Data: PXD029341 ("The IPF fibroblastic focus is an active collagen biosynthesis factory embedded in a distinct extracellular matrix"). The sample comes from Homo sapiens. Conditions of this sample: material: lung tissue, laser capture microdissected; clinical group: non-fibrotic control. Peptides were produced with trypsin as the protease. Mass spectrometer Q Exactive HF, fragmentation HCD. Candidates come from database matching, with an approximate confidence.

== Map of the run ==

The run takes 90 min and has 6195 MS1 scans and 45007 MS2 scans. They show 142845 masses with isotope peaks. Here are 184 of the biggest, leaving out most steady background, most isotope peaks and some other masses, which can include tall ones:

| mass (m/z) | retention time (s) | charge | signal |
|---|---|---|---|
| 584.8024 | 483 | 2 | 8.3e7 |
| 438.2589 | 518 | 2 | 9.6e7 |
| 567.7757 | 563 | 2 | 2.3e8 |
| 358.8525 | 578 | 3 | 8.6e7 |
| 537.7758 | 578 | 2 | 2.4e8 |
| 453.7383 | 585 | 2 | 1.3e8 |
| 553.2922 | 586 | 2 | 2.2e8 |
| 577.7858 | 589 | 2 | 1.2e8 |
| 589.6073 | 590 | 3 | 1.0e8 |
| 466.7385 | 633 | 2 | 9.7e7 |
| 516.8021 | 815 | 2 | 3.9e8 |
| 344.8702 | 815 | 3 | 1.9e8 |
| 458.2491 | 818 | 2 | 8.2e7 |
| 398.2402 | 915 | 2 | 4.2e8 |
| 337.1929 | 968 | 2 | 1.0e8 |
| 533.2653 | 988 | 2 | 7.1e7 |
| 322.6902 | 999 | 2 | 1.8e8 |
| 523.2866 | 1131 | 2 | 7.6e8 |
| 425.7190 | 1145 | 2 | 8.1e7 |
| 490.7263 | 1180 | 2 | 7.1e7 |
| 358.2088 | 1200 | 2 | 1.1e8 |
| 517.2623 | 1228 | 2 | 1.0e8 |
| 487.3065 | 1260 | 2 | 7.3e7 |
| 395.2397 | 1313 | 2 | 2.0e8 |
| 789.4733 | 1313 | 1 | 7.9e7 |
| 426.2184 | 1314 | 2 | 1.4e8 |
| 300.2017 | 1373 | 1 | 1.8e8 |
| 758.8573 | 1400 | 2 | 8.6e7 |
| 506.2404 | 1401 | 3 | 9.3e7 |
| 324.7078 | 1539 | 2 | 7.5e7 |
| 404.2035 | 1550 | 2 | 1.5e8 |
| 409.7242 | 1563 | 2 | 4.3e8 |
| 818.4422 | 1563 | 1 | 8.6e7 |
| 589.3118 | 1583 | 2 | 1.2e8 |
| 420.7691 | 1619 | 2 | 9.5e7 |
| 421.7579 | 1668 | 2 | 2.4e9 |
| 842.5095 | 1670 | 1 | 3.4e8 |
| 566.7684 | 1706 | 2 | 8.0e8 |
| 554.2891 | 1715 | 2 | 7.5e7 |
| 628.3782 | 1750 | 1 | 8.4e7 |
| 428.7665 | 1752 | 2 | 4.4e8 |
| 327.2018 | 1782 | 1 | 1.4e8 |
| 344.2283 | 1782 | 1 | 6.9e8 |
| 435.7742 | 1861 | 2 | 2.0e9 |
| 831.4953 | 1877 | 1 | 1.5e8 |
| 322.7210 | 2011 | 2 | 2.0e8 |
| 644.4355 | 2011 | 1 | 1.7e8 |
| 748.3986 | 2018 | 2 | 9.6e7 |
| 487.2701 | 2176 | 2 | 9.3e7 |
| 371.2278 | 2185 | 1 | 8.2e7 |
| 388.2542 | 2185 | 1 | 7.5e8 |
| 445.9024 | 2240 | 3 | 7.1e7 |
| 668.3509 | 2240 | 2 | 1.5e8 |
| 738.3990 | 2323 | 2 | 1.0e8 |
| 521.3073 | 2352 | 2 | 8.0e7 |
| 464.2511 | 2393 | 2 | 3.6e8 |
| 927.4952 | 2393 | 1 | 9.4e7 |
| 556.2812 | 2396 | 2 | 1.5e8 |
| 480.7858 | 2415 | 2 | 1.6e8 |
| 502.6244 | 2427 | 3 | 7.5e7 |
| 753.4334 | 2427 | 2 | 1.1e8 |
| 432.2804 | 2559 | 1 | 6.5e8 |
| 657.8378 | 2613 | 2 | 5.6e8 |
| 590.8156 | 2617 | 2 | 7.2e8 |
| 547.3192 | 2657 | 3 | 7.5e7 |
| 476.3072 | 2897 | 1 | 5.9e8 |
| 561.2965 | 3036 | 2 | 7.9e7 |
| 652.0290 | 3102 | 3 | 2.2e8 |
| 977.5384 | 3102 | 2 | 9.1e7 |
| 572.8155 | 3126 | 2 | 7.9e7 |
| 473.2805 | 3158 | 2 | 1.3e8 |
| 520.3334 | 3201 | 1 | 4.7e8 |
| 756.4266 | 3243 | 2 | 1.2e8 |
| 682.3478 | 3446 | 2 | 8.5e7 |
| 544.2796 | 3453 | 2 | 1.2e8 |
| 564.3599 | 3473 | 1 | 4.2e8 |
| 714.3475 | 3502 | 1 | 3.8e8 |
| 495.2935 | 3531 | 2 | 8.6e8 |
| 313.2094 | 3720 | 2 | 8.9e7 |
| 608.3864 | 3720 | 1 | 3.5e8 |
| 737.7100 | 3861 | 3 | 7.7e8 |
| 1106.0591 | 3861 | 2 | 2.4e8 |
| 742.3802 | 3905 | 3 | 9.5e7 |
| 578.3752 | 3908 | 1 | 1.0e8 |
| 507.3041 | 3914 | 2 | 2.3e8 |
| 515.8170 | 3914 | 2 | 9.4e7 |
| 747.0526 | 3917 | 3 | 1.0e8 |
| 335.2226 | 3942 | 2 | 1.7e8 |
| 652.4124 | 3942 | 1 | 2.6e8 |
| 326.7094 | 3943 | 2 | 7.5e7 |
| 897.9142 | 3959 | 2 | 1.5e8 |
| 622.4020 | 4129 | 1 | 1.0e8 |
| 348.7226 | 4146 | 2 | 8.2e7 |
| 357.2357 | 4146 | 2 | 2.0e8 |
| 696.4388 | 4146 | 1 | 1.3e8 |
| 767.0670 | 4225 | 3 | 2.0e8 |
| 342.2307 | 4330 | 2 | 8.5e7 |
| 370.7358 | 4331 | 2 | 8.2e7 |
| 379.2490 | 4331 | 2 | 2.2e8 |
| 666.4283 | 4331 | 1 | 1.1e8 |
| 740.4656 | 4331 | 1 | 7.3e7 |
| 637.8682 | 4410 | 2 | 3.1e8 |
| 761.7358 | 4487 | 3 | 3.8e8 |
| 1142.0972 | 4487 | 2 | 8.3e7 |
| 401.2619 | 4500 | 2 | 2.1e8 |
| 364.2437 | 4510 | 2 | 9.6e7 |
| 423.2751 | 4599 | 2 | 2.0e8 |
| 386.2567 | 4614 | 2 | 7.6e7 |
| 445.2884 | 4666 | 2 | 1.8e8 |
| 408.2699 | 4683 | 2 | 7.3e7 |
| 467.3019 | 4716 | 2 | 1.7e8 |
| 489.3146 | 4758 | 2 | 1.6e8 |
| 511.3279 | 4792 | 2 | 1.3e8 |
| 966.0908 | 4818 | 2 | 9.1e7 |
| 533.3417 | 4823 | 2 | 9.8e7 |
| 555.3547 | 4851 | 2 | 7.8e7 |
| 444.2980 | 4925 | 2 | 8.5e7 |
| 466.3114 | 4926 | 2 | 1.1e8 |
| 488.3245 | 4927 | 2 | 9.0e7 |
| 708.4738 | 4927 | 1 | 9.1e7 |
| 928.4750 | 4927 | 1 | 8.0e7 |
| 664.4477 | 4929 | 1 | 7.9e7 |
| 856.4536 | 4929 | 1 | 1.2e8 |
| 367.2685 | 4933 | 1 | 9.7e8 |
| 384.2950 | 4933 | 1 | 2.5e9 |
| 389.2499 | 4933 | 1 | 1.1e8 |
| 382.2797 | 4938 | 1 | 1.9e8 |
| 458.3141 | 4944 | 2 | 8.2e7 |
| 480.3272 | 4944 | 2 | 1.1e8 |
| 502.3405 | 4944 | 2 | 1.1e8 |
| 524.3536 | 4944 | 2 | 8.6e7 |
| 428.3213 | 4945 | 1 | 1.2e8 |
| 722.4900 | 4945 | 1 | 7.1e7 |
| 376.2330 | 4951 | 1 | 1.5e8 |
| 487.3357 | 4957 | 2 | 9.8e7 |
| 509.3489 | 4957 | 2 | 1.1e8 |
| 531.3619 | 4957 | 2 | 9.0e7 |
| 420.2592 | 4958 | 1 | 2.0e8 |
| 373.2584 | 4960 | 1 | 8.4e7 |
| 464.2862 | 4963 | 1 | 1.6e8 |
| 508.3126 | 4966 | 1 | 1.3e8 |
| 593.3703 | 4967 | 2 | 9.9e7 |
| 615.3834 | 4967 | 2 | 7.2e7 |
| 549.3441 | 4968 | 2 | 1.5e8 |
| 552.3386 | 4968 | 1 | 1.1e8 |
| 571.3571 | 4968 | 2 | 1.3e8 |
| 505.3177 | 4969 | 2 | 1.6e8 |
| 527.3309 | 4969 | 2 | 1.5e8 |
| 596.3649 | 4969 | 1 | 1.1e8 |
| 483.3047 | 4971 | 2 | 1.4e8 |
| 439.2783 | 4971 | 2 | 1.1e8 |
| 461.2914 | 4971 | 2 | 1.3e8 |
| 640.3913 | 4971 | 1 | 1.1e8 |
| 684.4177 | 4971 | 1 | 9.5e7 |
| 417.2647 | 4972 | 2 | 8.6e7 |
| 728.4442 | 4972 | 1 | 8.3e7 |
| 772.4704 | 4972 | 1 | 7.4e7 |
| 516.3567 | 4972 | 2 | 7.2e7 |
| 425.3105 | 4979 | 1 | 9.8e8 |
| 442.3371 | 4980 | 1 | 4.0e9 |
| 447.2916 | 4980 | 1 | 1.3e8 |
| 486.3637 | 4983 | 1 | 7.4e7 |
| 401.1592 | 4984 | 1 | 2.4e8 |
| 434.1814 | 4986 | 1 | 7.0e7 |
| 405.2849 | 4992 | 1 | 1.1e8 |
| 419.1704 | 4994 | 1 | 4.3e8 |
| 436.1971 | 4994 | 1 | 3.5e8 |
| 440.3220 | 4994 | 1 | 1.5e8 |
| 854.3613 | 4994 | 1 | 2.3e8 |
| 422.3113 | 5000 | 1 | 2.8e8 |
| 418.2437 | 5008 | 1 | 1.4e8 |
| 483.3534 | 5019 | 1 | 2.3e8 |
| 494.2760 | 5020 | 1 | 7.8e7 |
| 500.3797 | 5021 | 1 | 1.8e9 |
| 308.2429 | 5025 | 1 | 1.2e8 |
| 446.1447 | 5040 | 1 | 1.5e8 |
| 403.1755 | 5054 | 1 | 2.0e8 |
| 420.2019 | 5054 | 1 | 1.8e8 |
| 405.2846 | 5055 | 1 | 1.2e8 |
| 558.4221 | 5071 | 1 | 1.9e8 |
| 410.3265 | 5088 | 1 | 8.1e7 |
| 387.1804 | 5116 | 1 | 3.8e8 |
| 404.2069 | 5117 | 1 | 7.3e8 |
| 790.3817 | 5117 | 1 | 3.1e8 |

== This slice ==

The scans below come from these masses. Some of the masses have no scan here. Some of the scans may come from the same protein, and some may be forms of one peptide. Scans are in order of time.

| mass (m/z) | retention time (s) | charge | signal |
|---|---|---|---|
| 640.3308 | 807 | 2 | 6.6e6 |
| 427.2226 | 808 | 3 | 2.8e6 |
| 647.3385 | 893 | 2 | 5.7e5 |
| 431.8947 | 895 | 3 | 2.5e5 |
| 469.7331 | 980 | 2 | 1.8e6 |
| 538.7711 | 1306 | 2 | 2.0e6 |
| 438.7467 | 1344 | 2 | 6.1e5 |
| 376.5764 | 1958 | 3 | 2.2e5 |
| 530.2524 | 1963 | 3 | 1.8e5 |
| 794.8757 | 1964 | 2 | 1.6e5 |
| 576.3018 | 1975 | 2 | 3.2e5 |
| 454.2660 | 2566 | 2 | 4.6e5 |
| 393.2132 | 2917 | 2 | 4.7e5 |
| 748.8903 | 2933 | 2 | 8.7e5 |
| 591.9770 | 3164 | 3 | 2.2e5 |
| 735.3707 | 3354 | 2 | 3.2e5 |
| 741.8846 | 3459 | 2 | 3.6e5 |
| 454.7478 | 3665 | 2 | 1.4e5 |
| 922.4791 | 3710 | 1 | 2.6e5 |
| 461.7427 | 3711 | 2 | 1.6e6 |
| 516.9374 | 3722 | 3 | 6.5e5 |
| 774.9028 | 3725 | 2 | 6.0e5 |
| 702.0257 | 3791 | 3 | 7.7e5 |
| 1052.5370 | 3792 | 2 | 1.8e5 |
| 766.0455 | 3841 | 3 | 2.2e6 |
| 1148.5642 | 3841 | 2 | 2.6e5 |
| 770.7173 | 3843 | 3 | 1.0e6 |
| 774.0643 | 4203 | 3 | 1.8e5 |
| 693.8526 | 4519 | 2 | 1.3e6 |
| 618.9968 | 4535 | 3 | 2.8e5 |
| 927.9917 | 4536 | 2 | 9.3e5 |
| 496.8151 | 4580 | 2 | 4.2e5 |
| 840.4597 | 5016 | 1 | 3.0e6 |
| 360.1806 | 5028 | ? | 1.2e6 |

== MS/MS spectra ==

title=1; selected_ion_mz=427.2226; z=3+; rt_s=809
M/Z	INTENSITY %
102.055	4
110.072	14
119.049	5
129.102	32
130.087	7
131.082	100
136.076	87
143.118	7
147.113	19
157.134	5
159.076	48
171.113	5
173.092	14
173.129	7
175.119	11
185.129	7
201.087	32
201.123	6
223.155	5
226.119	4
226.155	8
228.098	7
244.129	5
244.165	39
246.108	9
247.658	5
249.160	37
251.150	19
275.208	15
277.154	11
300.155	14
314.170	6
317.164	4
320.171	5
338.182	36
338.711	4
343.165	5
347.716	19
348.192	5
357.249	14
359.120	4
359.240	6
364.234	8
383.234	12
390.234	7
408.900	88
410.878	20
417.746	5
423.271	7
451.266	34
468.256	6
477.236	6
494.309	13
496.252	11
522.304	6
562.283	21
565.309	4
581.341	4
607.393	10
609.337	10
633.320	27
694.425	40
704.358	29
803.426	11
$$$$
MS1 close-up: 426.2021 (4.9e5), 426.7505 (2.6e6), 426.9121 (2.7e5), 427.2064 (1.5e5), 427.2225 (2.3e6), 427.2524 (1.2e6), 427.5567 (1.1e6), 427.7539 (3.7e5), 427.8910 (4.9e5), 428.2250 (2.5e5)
Interpretation: YLAEVAAGDDKK (0.99)
Source protein: 14-3-3 protein zeta/delta (YWHAZ, P63104)
Peak assignments:
imm E	102.055
y1-18	129.102
y1-17	130.087
imm Y	136.076
y1	147.113
y4-18^2	244.129
a2	249.160
y2	275.208
b2	277.154
internal-AEV	300.155
internal-LAE	314.170
y6^2	317.164
b3	348.192
internal-AGDD	359.120
y3	390.234
b4	477.236
y5	562.283
y6	633.320
y7	704.358
y8	803.426
Likely interfering peptide: SASLHLPK (2+, m/z 426.75): b2 159.076, y2 244.165, b3 246.108, y3 357.249, y4 494.309, b5 496.252, y5 607.393, b6 609.337, y6 694.425

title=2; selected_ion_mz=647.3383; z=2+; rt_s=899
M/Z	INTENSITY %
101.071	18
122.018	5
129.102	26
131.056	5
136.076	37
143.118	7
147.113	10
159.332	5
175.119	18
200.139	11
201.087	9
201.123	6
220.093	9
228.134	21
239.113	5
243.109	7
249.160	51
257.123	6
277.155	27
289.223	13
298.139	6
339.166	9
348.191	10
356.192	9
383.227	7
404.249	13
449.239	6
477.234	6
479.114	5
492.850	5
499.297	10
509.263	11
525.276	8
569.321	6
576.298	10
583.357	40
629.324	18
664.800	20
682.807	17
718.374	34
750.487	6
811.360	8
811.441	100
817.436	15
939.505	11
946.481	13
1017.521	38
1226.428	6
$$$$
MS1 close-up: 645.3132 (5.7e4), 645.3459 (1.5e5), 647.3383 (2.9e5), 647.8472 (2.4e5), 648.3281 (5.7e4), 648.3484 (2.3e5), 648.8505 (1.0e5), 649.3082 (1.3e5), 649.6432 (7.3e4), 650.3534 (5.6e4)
Against scan 1, this peptide measures about 14.02 Da heavier. Recurring here: that scan's b2, b3, b4 and y1. Moved by the same mass: that scan's y2 to 289.223, y3 to 404.249, y8 to 817.436.
Interpretation: YLAEVAAGDDK(me)K (0.90)
Source protein: 14-3-3 protein zeta/delta (YWHAZ, P63104)
Peak assignments:
y1-18	129.102
imm Y	136.076
y1	147.113
internal-AE	201.087
a2	249.160
b2	277.155
y2	289.223
b3	348.191
y3	404.249
a4	449.239
b4	477.234
y10^2	509.263
b5	576.298
b6-18	629.324
b7	718.374
y8	817.436
y9	946.481
y10	1017.521

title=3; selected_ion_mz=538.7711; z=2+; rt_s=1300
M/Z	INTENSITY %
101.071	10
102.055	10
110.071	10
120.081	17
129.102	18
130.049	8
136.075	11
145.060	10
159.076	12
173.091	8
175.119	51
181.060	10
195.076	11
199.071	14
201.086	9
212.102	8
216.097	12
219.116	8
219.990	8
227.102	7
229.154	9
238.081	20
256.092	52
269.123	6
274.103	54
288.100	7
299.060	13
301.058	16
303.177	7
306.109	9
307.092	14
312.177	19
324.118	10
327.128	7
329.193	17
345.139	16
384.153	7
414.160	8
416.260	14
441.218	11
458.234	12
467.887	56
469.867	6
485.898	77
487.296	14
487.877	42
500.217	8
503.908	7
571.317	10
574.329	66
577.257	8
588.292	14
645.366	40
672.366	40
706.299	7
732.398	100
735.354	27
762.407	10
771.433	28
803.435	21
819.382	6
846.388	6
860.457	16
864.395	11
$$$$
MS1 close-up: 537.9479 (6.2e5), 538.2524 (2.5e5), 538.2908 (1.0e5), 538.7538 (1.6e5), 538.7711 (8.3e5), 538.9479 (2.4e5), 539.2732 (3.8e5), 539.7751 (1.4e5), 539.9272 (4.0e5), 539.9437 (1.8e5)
Interpretation: (ac)-SSGASASALQR (0.99)
Source protein: Guanine nucleotide-binding protein G(I)/G(S)/G(O) subunit gamma-10 (GNG10, P50151)
Peak assignments:
imm Q	101.071
a1	102.055
b1	130.049
internal-SG	145.060
internal-AS	159.076
y1	175.119
b2-18	199.071
internal-SGA	216.097
b3-18	256.092
b3	274.103
y2	303.177
b4-18	327.128
b4	345.139
b5-18	414.160
y3	416.260
y4	487.296
y5	574.329
y6	645.366
y7	732.398
y8	803.435
y9	860.457

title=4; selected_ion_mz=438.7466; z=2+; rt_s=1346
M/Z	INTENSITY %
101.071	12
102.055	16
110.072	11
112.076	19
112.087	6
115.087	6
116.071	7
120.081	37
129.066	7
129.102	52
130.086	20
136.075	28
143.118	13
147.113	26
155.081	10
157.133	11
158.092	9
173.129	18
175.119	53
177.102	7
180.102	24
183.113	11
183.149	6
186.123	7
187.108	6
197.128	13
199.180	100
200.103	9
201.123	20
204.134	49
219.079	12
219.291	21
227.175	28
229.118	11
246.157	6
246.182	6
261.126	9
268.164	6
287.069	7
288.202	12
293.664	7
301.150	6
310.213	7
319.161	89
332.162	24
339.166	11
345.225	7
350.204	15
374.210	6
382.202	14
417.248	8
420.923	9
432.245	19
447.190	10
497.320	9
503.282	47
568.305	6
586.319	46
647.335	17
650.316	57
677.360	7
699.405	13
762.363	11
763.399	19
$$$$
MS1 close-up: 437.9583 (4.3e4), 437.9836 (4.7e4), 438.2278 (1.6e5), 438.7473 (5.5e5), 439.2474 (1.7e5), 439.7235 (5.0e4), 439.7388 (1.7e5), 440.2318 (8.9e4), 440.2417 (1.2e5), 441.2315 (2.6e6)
Interpretation: ILM(ox)AIN(deam)GK (0.99)
Source protein: Membrane-associated progesterone receptor component 1 (PGRMC1, O00264)
Peak assignments:
y1-18	129.102
y1-17	130.086
y1	147.113
y2-18	186.123
y2-17	187.108
a2	199.180
internal-IN(deam)-28	201.123
y2	204.134
internal-M(ox)A	219.079
b2	227.175
internal-IN(deam)	229.118
internal-LM(ox)	261.126
y3-18	301.150
b3-64	310.213
y3	319.161
internal-LM(ox)A	332.162
y7-64^2	350.204
b3	374.210
y7^2	382.202
y4	432.245
internal-M(ox)AIN(deam)	447.190
y5	503.282
y6-64	586.319
y6	650.316
y7-64	699.405
y7	763.399

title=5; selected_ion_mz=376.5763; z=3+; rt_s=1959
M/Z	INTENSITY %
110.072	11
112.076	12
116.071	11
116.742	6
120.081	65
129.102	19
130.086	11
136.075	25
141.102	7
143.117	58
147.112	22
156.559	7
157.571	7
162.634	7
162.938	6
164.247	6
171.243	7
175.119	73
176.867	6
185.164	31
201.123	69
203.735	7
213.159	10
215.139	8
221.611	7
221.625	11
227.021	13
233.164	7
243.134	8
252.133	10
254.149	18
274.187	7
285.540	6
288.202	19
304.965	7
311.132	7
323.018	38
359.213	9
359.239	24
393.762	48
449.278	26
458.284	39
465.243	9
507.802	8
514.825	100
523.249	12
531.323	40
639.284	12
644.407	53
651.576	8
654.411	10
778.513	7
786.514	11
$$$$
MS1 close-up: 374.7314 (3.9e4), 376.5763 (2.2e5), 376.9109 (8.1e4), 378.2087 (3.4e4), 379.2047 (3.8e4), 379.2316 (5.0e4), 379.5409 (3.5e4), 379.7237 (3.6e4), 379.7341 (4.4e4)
Interpretation: VLEK(me)LGVTVR (0.90)
Source protein: Actin-related protein 2 (ACTR2, P61160)
Peak assignments:
y1	175.119
a2	185.164
internal-VT	201.123
b2	213.159
internal-LE-28	215.139
internal-LE	243.134
y2	274.187
y7^2	393.762
y8-18^2	449.278
y8^2	458.284
y9^2	514.825
y5	531.323
y6	644.407
b6	654.411
y7	786.514

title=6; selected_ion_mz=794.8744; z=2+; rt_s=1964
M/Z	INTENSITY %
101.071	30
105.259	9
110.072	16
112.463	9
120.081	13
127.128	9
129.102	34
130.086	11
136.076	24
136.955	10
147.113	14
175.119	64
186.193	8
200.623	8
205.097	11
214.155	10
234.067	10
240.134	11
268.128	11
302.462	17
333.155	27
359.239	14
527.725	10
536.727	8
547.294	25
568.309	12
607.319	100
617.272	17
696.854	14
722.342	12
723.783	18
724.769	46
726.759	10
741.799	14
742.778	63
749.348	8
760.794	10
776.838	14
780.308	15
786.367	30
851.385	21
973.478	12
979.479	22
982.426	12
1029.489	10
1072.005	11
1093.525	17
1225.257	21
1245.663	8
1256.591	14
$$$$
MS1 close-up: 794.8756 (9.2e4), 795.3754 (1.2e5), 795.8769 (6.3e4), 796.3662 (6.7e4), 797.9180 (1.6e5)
Interpretation: FGQYNKEDPTSFR (0.99)
Source protein: Protein transport protein Sec23B (SEC23B, Q15437)
Peak assignments:
imm Q	101.071
imm F	120.081
imm Y	136.076
y1	175.119
b2	205.097
b3	333.155
y5	607.319
y6	722.342
y7	851.385
y8	979.479
b8	982.426
y9	1093.525
y10	1256.591

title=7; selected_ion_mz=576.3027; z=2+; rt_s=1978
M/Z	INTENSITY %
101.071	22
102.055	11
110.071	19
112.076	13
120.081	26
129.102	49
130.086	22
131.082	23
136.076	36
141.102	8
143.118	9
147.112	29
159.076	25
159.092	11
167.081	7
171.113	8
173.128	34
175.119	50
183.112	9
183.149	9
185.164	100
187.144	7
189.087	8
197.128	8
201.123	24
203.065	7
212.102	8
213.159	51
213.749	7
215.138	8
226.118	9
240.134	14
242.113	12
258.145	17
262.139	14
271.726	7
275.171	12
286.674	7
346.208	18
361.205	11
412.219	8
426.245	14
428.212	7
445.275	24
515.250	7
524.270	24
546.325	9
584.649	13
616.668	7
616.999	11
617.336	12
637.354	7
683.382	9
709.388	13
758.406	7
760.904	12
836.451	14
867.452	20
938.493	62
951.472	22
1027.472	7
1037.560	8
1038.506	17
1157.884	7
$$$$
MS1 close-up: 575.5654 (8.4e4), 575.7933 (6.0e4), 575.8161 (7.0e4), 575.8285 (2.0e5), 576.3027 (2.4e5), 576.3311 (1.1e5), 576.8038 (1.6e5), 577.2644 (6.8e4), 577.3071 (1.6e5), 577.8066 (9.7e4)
Interpretation: LSDAQIYVDK (0.99)
Source protein: Interferon-induced protein with tetratricopeptide repeats 3 (IFIT3, O14879)
Peak assignments:
imm Q	101.071
y1-18	129.102
y1-17	130.086
imm Y	136.076
y1	147.112
a2	173.128
b2-18	183.112
b2	201.123
y2	262.139
y3	361.205
internal-DAQI	428.212
b5	515.250
y4	524.270
y5	637.354
y7	836.451
y8	951.472
y9	1038.506
Likely interfering peptide: LVASAYSIAQK (2+, m/z 575.83): b2 213.159, y2 275.171, y3 346.208, y5 546.325, y6 709.388, y8 867.452, y9 938.493, y10 1037.560

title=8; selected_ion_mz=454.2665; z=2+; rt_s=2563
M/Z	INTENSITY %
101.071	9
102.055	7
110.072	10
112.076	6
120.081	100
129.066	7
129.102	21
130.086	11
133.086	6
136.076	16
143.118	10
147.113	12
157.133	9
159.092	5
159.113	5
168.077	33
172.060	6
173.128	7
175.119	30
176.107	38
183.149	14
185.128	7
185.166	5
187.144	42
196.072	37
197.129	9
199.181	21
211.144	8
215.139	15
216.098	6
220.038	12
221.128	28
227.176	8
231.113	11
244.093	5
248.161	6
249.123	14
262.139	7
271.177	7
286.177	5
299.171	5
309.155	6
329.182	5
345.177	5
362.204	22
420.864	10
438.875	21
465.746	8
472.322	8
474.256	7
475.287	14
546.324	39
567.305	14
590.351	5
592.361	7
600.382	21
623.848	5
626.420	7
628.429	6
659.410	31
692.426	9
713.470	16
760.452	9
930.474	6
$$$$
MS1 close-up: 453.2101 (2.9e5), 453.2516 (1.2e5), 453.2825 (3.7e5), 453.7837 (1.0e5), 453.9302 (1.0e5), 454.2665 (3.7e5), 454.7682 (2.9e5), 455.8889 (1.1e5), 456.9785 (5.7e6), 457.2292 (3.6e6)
Interpretation: FTIAINTK (0.99)
Source protein: Polyunsaturated fatty acid 5-lipoxygenase (ALOX5, P09917)
Peak assignments:
imm F	120.081
y1-18	129.102
y1-17	130.086
y1	147.113
a2	221.128
b2-18	231.113
y2	248.161
b2	249.123
internal-TIA	286.177
internal-AIN	299.171
internal-INT	329.182
y3-17	345.177
b3	362.204
y4	475.287
b5	546.324
y6	659.410
y7	760.452

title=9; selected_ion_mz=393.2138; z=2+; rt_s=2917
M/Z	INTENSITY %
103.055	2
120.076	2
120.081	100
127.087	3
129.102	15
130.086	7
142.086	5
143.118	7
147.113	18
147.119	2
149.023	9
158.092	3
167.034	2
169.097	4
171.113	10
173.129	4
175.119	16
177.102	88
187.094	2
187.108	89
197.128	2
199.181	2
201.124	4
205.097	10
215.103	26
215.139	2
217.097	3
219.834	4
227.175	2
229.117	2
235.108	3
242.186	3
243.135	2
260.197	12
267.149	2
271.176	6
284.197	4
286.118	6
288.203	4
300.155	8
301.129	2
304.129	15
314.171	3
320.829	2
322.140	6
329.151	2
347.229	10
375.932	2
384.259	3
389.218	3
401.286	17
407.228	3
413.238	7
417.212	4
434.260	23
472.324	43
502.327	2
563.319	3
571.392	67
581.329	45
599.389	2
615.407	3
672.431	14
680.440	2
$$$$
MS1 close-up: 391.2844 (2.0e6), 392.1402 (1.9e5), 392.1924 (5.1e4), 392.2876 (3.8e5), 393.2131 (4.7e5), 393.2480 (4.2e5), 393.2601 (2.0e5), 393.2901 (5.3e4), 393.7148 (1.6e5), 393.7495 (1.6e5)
Interpretation: GFFSSLK (0.99)
Source protein: Endoplasmic reticulum aminopeptidase 1 (ERAP1, Q9NZ08)
Peak assignments:
imm F	120.081
y1-18	129.102
y1-17	130.086
y1	147.113
internal-SL-28	173.129
a2	177.102
internal-SL	201.124
b2	205.097
internal-FS-18	217.097
internal-FS	235.108
y2-18	242.186
y2	260.197
internal-FSS-18	304.129
internal-FSS	322.140
y3	347.229
y4	434.260
y5-18	563.319
y5	581.329
Likely interfering peptide: DVVALIR (2+, m/z 393.25): y1 175.119, b2 215.103, y2 288.203, b3 314.171, y3 401.286, y4 472.324, y5 571.392

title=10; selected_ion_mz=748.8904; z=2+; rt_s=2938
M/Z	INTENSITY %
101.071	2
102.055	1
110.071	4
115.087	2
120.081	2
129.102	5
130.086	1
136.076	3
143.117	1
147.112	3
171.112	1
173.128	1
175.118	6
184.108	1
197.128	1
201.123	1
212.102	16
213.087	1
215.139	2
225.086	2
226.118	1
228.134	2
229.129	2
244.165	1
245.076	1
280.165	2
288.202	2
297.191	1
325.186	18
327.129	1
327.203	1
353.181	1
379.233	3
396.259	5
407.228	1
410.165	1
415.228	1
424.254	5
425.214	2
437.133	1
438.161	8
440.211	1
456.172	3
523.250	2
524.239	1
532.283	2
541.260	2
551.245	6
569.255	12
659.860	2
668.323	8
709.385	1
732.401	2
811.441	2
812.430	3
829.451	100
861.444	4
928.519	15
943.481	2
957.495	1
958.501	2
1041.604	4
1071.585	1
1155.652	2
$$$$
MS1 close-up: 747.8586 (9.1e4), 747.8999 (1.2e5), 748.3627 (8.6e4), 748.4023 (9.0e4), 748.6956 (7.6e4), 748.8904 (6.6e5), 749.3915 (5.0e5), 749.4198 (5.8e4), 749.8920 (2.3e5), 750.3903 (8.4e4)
Interpretation: EDPNLVPSISNK(fo)R (0.90)
Source protein: Cytochrome c oxidase subunit 5B, mitochondrial (COX5B, P10606)
Peak assignments:
a1	102.055
internal-SI-28	173.128
y1	175.118
internal-PN-28	184.108
internal-VP	197.128
internal-SI	201.123
internal-PN	212.102
internal-DP	213.087
internal-NL	228.134
b2	245.076
internal-PNL	325.186
internal-DPN	327.129
internal-NLV	327.203
y7^2	415.228
internal-PNLV	424.254
b4-18	438.161
internal-DPNL	440.211
b4	456.172
y4	532.283
a5	541.260
b5-18	551.245
b5	569.255
b6	668.323
y6	732.401
y7-18	811.441
y7-17	812.430
y7	829.451
y8	928.519
y9	1041.604
y10	1155.652

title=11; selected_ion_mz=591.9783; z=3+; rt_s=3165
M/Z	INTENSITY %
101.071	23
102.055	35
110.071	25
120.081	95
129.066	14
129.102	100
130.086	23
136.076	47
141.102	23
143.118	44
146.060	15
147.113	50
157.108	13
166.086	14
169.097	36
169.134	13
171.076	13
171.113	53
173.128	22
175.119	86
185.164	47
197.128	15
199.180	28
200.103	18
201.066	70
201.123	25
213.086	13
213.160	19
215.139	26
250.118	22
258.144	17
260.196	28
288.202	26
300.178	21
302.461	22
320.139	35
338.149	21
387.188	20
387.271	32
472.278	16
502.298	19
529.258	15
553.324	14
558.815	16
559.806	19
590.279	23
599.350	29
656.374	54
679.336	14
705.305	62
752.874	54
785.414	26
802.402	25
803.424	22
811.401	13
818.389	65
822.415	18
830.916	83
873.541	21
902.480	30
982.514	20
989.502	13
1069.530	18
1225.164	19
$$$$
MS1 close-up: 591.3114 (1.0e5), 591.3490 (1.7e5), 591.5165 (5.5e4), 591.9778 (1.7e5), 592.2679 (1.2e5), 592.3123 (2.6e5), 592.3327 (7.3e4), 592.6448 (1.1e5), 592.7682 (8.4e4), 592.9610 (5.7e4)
Interpretation: LGVFRAESEEGPDVLR (0.99)
Source protein: Protein transport protein Sec23B (SEC23B, Q15437)
Peak assignments:
imm E	102.055
imm F	120.081
a2	143.118
y1-18	157.108
b2	171.113
y1	175.119
y2	288.202
y5^2	300.178
y3	387.271
y4	502.298
y5	599.350
y6	656.374
y12^2	679.336
y13^2	752.874
y7	785.414
y14^2	802.402
y15^2	830.916
b9	989.502

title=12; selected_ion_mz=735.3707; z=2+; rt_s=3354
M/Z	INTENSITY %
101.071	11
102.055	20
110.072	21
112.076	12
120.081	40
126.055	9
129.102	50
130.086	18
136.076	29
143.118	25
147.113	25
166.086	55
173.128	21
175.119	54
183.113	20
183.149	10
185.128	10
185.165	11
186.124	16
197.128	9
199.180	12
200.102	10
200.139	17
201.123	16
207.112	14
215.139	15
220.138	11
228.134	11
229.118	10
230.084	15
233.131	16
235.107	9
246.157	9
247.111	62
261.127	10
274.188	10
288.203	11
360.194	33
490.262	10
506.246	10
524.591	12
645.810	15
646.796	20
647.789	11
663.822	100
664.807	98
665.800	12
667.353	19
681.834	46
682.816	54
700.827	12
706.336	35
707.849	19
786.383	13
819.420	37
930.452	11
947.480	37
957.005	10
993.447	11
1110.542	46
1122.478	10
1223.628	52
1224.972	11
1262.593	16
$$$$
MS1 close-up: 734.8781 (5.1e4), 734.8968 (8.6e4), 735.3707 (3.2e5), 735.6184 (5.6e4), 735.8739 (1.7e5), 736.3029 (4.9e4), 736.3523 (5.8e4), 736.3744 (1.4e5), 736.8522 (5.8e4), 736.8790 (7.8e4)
Interpretation: VM(ox)LYQISEEVSR (0.99)
Source protein: Caspase-8 (CASP8, Q14790)
Peak assignments:
imm Q	101.071
imm E	102.055
imm Y	136.076
y1	175.119
b2-64	183.113
b2	247.111
b3	360.194
y4	490.262
y6	706.336
y7	819.420
y8-17	930.452
y8	947.480
y9	1110.542
y10	1223.628

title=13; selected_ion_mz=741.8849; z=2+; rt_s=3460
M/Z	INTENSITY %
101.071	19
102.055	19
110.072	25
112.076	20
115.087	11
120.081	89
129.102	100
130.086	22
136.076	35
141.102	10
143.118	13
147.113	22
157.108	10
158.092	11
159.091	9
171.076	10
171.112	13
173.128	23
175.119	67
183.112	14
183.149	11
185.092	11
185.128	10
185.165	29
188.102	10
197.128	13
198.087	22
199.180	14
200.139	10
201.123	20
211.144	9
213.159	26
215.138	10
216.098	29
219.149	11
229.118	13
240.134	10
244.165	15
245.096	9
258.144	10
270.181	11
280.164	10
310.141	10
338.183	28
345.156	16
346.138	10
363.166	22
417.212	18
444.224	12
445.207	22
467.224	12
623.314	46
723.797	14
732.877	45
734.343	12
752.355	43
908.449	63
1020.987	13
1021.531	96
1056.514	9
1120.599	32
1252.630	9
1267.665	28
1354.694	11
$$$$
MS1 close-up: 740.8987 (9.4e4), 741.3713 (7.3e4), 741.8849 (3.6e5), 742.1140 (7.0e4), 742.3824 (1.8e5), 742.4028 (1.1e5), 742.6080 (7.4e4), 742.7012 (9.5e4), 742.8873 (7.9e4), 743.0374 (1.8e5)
Interpretation: QSFVLK(fo)EGVEYR (0.90)
Source protein: Rho GDP-dissociation inhibitor 1 (ARHGDIA, P52565)
Peak assignments:
a1	101.071
imm E	102.055
imm F	120.081
imm Y	136.076
y1-18	157.108
y1-17	158.092
y1	175.119
internal-VL-28	185.165
a2	188.102
b2-18	198.087
internal-VE-28	201.123
internal-VL	213.159
b2	216.098
internal-VE	229.118
internal-LK(fo)	270.181
y2	338.183
b3-18	345.156
b3-17	346.138
b3	363.166
b4-18	444.224
b4-17	445.207
y3	467.224
y5	623.314
precursor-18^2	732.877
y6-18	734.343
y6	752.355
y7	908.449
y8	1021.531
y9	1120.599
y10	1267.665
y11	1354.694

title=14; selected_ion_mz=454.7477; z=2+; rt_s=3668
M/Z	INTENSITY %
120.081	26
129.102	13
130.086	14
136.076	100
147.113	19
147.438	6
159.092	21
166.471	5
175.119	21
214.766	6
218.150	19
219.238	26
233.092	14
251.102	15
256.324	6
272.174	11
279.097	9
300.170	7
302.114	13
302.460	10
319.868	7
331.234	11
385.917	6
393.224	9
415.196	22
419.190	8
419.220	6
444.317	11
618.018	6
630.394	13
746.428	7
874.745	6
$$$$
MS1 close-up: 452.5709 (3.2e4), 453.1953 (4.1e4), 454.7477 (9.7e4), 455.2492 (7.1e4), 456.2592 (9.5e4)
Interpretation: YDWLLAK (0.99)
Source protein: Polyunsaturated fatty acid 5-lipoxygenase (ALOX5, P09917)
Peak assignments:
y1-18	129.102
y1-17	130.086
imm Y	136.076
y1	147.113
imm W	159.092
y2	218.150
a2	251.102
internal-WL-28	272.174
b2	279.097
internal-WL	300.170
internal-DW	302.114
y3	331.234
internal-DWL	415.196
y4	444.317
y5	630.394

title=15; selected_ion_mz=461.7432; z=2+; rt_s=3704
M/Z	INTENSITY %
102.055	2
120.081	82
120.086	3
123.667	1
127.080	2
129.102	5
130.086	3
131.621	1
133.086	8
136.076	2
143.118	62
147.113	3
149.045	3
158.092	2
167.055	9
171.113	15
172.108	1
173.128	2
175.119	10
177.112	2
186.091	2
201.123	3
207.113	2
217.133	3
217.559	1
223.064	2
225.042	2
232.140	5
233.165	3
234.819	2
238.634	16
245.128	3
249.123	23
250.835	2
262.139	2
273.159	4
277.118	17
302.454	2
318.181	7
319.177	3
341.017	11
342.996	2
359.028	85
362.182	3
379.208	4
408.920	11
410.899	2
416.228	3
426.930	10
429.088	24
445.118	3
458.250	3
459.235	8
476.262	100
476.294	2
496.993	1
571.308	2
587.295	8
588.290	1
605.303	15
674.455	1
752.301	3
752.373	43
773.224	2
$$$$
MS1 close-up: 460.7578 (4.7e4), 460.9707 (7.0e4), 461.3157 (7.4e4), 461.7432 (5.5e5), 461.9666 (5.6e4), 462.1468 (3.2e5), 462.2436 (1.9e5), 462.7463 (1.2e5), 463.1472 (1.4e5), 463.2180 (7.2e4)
Interpretation: GIFEPFGR (0.99)
Source protein: RNA-binding protein 39 (RBM39, Q14498)
Peak assignments:
imm E	102.055
imm F	120.081
a2	143.118
y1-17	158.092
b2	171.113
y1	175.119
internal-PF-28	217.133
y2	232.140
y4^2	238.634
internal-PF	245.128
internal-FE-28	249.123
internal-FE	277.118
b3	318.181
y3-17	362.182
y3	379.208
y4-18	458.250
y4-17	459.235
y4	476.262
y5-18	587.295
y5	605.303
y6	752.373

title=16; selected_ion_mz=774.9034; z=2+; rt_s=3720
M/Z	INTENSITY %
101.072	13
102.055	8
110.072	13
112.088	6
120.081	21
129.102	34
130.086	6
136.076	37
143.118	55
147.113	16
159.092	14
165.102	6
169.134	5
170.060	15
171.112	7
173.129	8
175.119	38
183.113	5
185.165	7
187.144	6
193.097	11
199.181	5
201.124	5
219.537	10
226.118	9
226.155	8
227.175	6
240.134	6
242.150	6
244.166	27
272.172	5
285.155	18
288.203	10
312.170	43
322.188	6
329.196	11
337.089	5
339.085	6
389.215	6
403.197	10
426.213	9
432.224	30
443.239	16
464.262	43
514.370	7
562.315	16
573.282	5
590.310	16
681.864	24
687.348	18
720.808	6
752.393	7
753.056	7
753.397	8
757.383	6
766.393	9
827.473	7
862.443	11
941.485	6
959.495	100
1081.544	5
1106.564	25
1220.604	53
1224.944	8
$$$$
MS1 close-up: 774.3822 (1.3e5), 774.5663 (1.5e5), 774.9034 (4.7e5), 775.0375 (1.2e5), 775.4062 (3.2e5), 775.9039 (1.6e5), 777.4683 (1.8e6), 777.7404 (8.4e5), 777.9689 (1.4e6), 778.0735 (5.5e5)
Interpretation: WK(me)NFPSPVDAAFR (0.90)
Source protein: Hemopexin (HPX, P02790)
Peak assignments:
imm R-17	112.088
imm F	120.081
imm W	159.092
y1	175.119
b2-17	312.170
y2	322.188
b2	329.196
b3-17	426.213
b3	443.239
y4	464.262
a4	562.315
b4-17	573.282
b4	590.310
y12^2	681.864
precursor-17^2	766.393
y8	862.443
y9-18	941.485
y9	959.495
y10	1106.564
y11	1220.604

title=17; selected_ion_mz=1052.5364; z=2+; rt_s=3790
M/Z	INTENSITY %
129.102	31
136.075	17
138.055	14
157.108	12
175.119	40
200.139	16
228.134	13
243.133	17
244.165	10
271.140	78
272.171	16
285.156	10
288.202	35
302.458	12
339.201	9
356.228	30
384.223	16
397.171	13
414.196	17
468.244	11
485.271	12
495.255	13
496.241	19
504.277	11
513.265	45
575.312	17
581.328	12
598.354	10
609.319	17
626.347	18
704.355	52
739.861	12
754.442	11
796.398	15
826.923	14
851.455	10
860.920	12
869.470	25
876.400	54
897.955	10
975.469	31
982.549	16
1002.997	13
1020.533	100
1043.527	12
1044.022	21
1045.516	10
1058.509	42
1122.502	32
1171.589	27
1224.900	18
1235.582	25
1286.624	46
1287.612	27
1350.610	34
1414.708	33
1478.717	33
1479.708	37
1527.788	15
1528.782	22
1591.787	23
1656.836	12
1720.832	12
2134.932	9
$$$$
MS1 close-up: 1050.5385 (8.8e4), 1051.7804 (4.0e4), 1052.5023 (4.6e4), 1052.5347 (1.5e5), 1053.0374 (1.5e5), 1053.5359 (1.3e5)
Interpretation: VGNIEIKDLM(ox)VGDEASELR (0.99)
Source protein: Actin-related protein 2 (ACTR2, P61160)
Peak assignments:
a2	129.102
y1-18	157.108
y1	175.119
internal-NI-28	200.139
internal-NI	228.134
internal-IE	243.133
b3	271.140
internal-GNI	285.156
y2	288.202
a4	356.228
b4	384.223
internal-GNIE	414.196
a5	485.271
b5-18	495.255
b5-17	496.241
y4	504.277
b5	513.265
y5	575.312
a6	598.354
b6-17	609.319
b6	626.347
y6	704.355
y13^2	739.861
b7	754.442
y14^2	796.398
b8-18	851.455
y15^2	860.920
b8	869.470
y8	876.400
y9	975.469
b9	982.549
y18^2	1002.997
precursor-64^2	1020.533
precursor-18^2	1043.527
precursor-17^2	1044.022
y10-64	1058.509
y10	1122.502
y11-64	1171.589
y11	1235.582
y12-64	1286.624
y12	1350.610
y13-64	1414.708
y13	1478.717
y13+i	1479.708
y14-64	1527.788
y14-64+i	1528.782
y14	1591.787
y15-64	1656.836
y15	1720.832

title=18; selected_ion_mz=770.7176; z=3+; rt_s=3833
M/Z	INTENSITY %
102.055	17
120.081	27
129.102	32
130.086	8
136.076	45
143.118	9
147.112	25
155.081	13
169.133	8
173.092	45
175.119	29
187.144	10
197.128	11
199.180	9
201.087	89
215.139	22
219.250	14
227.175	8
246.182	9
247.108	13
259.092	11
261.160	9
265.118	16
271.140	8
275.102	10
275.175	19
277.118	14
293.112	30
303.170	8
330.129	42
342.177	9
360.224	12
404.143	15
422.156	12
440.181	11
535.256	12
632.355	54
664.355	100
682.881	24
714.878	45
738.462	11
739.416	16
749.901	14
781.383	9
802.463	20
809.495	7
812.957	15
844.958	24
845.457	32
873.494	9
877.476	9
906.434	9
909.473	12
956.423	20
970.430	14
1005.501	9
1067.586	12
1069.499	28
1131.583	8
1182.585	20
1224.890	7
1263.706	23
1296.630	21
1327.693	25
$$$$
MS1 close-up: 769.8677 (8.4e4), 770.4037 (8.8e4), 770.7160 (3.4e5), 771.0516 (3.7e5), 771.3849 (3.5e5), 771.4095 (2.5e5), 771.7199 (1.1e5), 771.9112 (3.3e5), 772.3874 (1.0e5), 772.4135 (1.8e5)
Interpretation: AEEYEFLTPVEEAPK(me)GM(ox)LAR (0.70) or AEEYEFLTPVEEAP(ox)K(me)GMLAR (0.10)
Same sequence; the site is what is uncertain.
Source protein: Rho GDP-dissociation inhibitor 1 (ARHGDIA, P52565)
Peak assignments (top candidate):
imm E	102.055
imm F	120.081
imm Y	136.076
internal-PV-28	169.133
a2	173.092
y1	175.119
internal-LT-28	187.144
internal-PV	197.128
b2	201.087
internal-LT	215.139
internal-EE	259.092
internal-FL	261.160
internal-EY-28	265.118
internal-EY-18	275.102
internal-EF	277.118
internal-EY	293.112
b3	330.129
internal-EEY-18	404.143
internal-EEY	422.156
internal-YEF	440.181
y12-64^2	632.355
y12^2	664.355
y13-64^2	682.881
y13^2	714.878
y7-64	738.462
y7	802.463
y8-64	809.495
y15-64^2	812.957
y15^2	844.958
y15^2+i	845.457
y8	873.494
y16-64^2	877.476
y16^2	909.473
y10-64	1067.586
y10	1131.583
y12-64	1263.706
y12	1327.693

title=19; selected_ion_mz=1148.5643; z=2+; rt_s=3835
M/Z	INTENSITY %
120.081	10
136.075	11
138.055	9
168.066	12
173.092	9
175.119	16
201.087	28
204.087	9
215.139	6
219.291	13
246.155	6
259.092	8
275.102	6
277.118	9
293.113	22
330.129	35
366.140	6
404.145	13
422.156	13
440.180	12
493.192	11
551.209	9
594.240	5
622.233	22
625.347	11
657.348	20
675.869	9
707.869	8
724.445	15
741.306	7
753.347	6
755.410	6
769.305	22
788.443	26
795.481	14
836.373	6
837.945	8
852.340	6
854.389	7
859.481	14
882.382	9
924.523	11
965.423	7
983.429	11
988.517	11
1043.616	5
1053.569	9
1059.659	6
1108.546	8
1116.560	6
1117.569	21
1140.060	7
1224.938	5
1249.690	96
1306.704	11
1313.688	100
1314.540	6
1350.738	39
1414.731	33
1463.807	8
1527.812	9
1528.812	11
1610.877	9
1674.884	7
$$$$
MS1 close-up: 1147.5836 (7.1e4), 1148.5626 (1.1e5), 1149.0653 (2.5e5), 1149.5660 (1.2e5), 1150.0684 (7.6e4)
Interpretation: AEEYEFLTPVEEAPKGM(ox)LAR (0.99)
Source protein: Rho GDP-dissociation inhibitor 1 (ARHGDIA, P52565)
Peak assignments:
imm F	120.081
imm Y	136.075
a2	173.092
y1	175.119
b2	201.087
internal-LT	215.139
y2	246.155
internal-EE	259.092
internal-EY-18	275.102
internal-EF	277.118
internal-EY	293.113
b3	330.129
internal-EEY-18	404.145
internal-EEY	422.156
internal-YEF	440.180
b4	493.192
a5	594.240
b5	622.233
y12-64^2	625.347
y12^2	657.348
y13-64^2	675.869
y13^2	707.869
y7-64	724.445
a6	741.306
y14-18^2	755.410
b6	769.305
y7	788.443
y8-64	795.481
y15^2	837.945
a7	854.389
y8	859.481
b7	882.382
y9-64	924.523
b8-18	965.423
b8	983.429
y9	988.517
y10-64	1053.569
precursor-64^2	1116.560
y10	1117.569
y12-64	1249.690
y12	1313.688
y13-64	1350.738
y13	1414.731
y14	1527.812
y14+i	1528.812
y15-64	1610.877
y15	1674.884

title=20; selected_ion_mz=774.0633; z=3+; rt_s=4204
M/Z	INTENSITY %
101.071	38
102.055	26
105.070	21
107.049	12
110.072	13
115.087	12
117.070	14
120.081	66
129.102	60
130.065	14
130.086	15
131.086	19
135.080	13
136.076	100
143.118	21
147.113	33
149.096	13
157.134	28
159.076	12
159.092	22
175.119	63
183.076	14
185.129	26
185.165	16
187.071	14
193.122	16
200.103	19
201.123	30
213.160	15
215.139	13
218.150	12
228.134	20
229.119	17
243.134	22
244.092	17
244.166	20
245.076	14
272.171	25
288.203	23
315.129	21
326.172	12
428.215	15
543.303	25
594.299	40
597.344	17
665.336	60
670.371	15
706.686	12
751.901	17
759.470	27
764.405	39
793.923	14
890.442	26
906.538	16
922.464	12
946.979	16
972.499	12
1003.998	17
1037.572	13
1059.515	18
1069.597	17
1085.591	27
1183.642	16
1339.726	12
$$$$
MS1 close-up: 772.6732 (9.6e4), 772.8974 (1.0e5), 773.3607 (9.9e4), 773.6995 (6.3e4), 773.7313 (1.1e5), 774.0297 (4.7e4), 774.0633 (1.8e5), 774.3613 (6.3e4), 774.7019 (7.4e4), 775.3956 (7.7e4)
Interpretation: IAQDLEM(ox)YGVNYFEIKNKK at M+1 (0.99)
Source protein: Radixin (RDX, P35241)
Peak assignments:
imm Q	101.071
imm E	102.055
imm F	120.081
y1-18	129.102
y1-17	130.086
imm Y	136.076
y1	147.113
a2	157.134
b2	185.129
internal-AQD	315.129
b4	428.215
y11^2	670.371
y12^2	751.901
y6	759.470
y7	906.538
y16^2	1003.998
y17-17^2	1059.515
y8	1069.597
y9	1183.642
y11	1339.726

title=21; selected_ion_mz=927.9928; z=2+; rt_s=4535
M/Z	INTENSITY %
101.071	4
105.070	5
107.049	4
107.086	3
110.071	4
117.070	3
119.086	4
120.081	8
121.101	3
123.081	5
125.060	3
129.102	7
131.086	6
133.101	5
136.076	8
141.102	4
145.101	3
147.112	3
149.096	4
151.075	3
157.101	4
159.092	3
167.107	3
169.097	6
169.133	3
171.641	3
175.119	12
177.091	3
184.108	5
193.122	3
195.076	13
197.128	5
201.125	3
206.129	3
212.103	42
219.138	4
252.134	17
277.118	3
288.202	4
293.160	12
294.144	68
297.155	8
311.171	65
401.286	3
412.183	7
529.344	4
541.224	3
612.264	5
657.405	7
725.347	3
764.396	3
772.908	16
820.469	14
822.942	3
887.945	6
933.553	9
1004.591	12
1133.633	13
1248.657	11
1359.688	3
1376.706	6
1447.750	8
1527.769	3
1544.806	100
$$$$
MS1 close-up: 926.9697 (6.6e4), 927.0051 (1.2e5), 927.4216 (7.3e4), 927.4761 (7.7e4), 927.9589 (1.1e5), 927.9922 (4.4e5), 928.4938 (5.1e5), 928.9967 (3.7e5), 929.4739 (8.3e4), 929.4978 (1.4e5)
Interpretation: NPVPAQDEALYQQLLR (0.99)
Source protein: Chloride intracellular channel protein 3 (CLIC3, O95833)
Peak assignments:
imm Q	101.071
imm Y	136.076
internal-PA-28	141.102
internal-PA	169.097
internal-PV-28	169.133
y1	175.119
a2	184.108
b2-17	195.076
internal-PV	197.128
b2	212.103
y2	288.202
b3-18	293.160
b3-17	294.144
internal-PAQ	297.155
b3	311.171
y3	401.286
internal-PAQD	412.183
y4	529.344
internal-PAQDE	541.224
internal-PAQDEA	612.264
y5	657.405
y13-17^2	764.396
y13^2	772.908
y6	820.469
y7	933.553
y8	1004.591
y9	1133.633
y10	1248.657
y11-17	1359.688
y11	1376.706
y12	1447.750
y13-17	1527.769
y13	1544.806

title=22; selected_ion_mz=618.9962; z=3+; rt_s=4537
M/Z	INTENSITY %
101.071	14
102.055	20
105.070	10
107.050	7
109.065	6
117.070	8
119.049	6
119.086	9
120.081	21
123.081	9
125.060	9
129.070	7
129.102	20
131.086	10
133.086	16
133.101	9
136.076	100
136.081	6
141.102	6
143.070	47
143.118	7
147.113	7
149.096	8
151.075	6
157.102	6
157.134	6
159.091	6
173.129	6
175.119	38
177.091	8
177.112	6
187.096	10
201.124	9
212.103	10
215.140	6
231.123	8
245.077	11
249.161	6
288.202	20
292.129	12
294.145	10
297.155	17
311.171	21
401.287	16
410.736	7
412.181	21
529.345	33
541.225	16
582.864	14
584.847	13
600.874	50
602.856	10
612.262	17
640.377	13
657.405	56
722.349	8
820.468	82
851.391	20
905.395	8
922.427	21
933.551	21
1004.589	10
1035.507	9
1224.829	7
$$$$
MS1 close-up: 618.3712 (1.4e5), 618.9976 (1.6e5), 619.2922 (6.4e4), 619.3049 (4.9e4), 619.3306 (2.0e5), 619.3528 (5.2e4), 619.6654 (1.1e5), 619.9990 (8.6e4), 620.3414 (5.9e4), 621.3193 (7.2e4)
The same neutral mass as scan 21, at another charge and at about the same time. Recurring here: that scan's y1, y2, y3, y4, y5, y6, y7 and y8.
Interpretation: NPVPAQDEALYQQLLR (0.99)
Source protein: Chloride intracellular channel protein 3 (CLIC3, O95833)
Peak assignments:
imm Q	101.071
imm E	102.055
imm Y	136.076
y1	175.119
b2	212.103
internal-DE	245.077
y2	288.202
internal-YQ	292.129
b3-17	294.145
internal-PAQ	297.155
b3	311.171
y3	401.287
y6^2	410.736
internal-PAQD	412.181
y4	529.345
internal-PAQDE	541.225
internal-PAQDEA	612.262
y5-17	640.377
y5	657.405
b7	722.349
y6	820.468
b8	851.391
b9-17	905.395
b9	922.427
y7	933.551
y8	1004.589
b10	1035.507

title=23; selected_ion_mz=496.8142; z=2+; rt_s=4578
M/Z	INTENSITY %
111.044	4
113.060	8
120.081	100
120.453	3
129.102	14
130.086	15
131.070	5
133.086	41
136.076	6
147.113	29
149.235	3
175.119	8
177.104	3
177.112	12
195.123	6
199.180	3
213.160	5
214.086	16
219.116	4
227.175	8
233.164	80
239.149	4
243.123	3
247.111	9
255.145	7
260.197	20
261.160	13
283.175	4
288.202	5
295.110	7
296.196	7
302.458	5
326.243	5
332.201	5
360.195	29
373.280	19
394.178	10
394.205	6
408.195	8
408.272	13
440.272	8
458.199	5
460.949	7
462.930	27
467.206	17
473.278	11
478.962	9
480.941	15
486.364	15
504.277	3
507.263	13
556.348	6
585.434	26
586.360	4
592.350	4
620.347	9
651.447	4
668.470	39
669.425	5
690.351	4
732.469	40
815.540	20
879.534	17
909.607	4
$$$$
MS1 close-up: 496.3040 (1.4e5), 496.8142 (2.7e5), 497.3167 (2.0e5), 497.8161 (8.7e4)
Interpretation: LFM(ox)VLLLK (0.99)
Source protein: Chloride intracellular channel protein 3 (CLIC3, O95833)
Peak assignments:
imm F	120.081
y1-18	129.102
y1-17	130.086
y1	147.113
internal-LL-28	199.180
internal-VL	213.160
internal-M(ox)V-28	219.116
internal-LL	227.175
a2	233.164
internal-M(ox)V	247.111
y2	260.197
b2	261.160
internal-FM(ox)	295.110
internal-VLL	326.243
internal-M(ox)VL	360.195
y3	373.280
internal-FM(ox)V	394.178
b3	408.195
y7-64^2	408.272
y7^2	440.272
internal-M(ox)VLL	473.278
y4	486.364
b4	507.263
b5-64	556.348
y5	585.434
a5	592.350
b5	620.347
y6-64	668.470
y6	732.469
y7-64	815.540
y7	879.534

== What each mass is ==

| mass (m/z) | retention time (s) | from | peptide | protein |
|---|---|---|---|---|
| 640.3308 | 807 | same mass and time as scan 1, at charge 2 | YLAEVAAGDDKK | YWHAZ |
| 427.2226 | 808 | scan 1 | YLAEVAAGDDKK | YWHAZ |
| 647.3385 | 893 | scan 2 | YLAEVAAGDDK(me)K | YWHAZ |
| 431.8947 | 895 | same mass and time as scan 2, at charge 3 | YLAEVAAGDDK(me)K | YWHAZ |
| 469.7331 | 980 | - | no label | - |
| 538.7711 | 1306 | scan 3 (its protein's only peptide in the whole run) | (ac)-SSGASASALQR | GNG10 (rests on one peptide) |
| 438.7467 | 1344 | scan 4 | ILM(ox)AIN(deam)GK | PGRMC1 |
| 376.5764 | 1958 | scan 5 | VLEK(me)LGVTVR | ACTR2 |
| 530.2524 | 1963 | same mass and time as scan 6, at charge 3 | FGQYNKEDPTSFR | SEC23B |
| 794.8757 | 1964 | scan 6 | FGQYNKEDPTSFR | SEC23B |
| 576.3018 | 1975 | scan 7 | LSDAQIYVDK | IFIT3 |
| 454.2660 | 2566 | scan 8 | FTIAINTK | ALOX5 |
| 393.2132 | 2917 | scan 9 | GFFSSLK | ERAP1 |
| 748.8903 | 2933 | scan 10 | EDPNLVPSISNK(fo)R | COX5B |
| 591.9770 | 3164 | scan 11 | LGVFRAESEEGPDVLR | SEC23B |
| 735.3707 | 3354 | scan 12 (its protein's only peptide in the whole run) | VM(ox)LYQISEEVSR | CASP8 (rests on one peptide) |
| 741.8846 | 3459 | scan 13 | QSFVLK(fo)EGVEYR | ARHGDIA |
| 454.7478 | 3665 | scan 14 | YDWLLAK | ALOX5 |
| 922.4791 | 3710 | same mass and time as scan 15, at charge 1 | GIFEPFGR | RBM39 |
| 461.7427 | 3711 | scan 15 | GIFEPFGR | RBM39 |
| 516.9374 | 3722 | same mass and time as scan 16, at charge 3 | WK(me)NFPSPVDAAFR | HPX |
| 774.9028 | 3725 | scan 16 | WK(me)NFPSPVDAAFR | HPX |
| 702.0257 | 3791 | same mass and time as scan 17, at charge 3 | VGNIEIKDLM(ox)VGDEASELR | ACTR2 |
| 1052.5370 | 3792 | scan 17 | VGNIEIKDLM(ox)VGDEASELR | ACTR2 |
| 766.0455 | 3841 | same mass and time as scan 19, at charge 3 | AEEYEFLTPVEEAPKGM(ox)LAR | ARHGDIA |
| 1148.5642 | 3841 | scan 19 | AEEYEFLTPVEEAPKGM(ox)LAR | ARHGDIA |
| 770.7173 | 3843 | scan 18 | AEEYEFLTPVEEAPK(me)GM(ox)LAR (site uncertain) | ARHGDIA |
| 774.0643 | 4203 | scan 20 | IAQDLEM(ox)YGVNYFEIKNKK at M+1 | RDX |
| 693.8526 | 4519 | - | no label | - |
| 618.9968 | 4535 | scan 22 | NPVPAQDEALYQQLLR | CLIC3 |
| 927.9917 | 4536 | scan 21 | NPVPAQDEALYQQLLR | CLIC3 |
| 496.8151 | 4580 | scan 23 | LFM(ox)VLLLK | CLIC3 |
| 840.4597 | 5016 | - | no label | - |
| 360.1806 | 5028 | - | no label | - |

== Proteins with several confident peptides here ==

- Scans 5 and 17: 2 peptides of Actin-related protein 2 (ACTR2, P61160). These scans cover residues 47-65 and 385-394 of its 394 residues.
- Scans 6 and 11: 2 peptides of Protein transport protein Sec23B (SEC23B, Q15437). These scans cover residues 531-546 and 559-571 of its 767 residues.
- Scans 8 and 14: 2 peptides of Polyunsaturated fatty acid 5-lipoxygenase (ALOX5, P09917). These scans cover residues 346-352 and 403-410 of its 674 residues.
- Scans 13, 18 and 19: 2 peptides of Rho GDP-dissociation inhibitor 1 (ARHGDIA, P52565). These scans cover residues 100-111 and 153-172 of its 204 residues.
- Scans 21, 22 and 23: 2 peptides of Chloride intracellular channel protein 3 (CLIC3, O95833). These scans cover residues 28-35 and 118-133 of its 236 residues.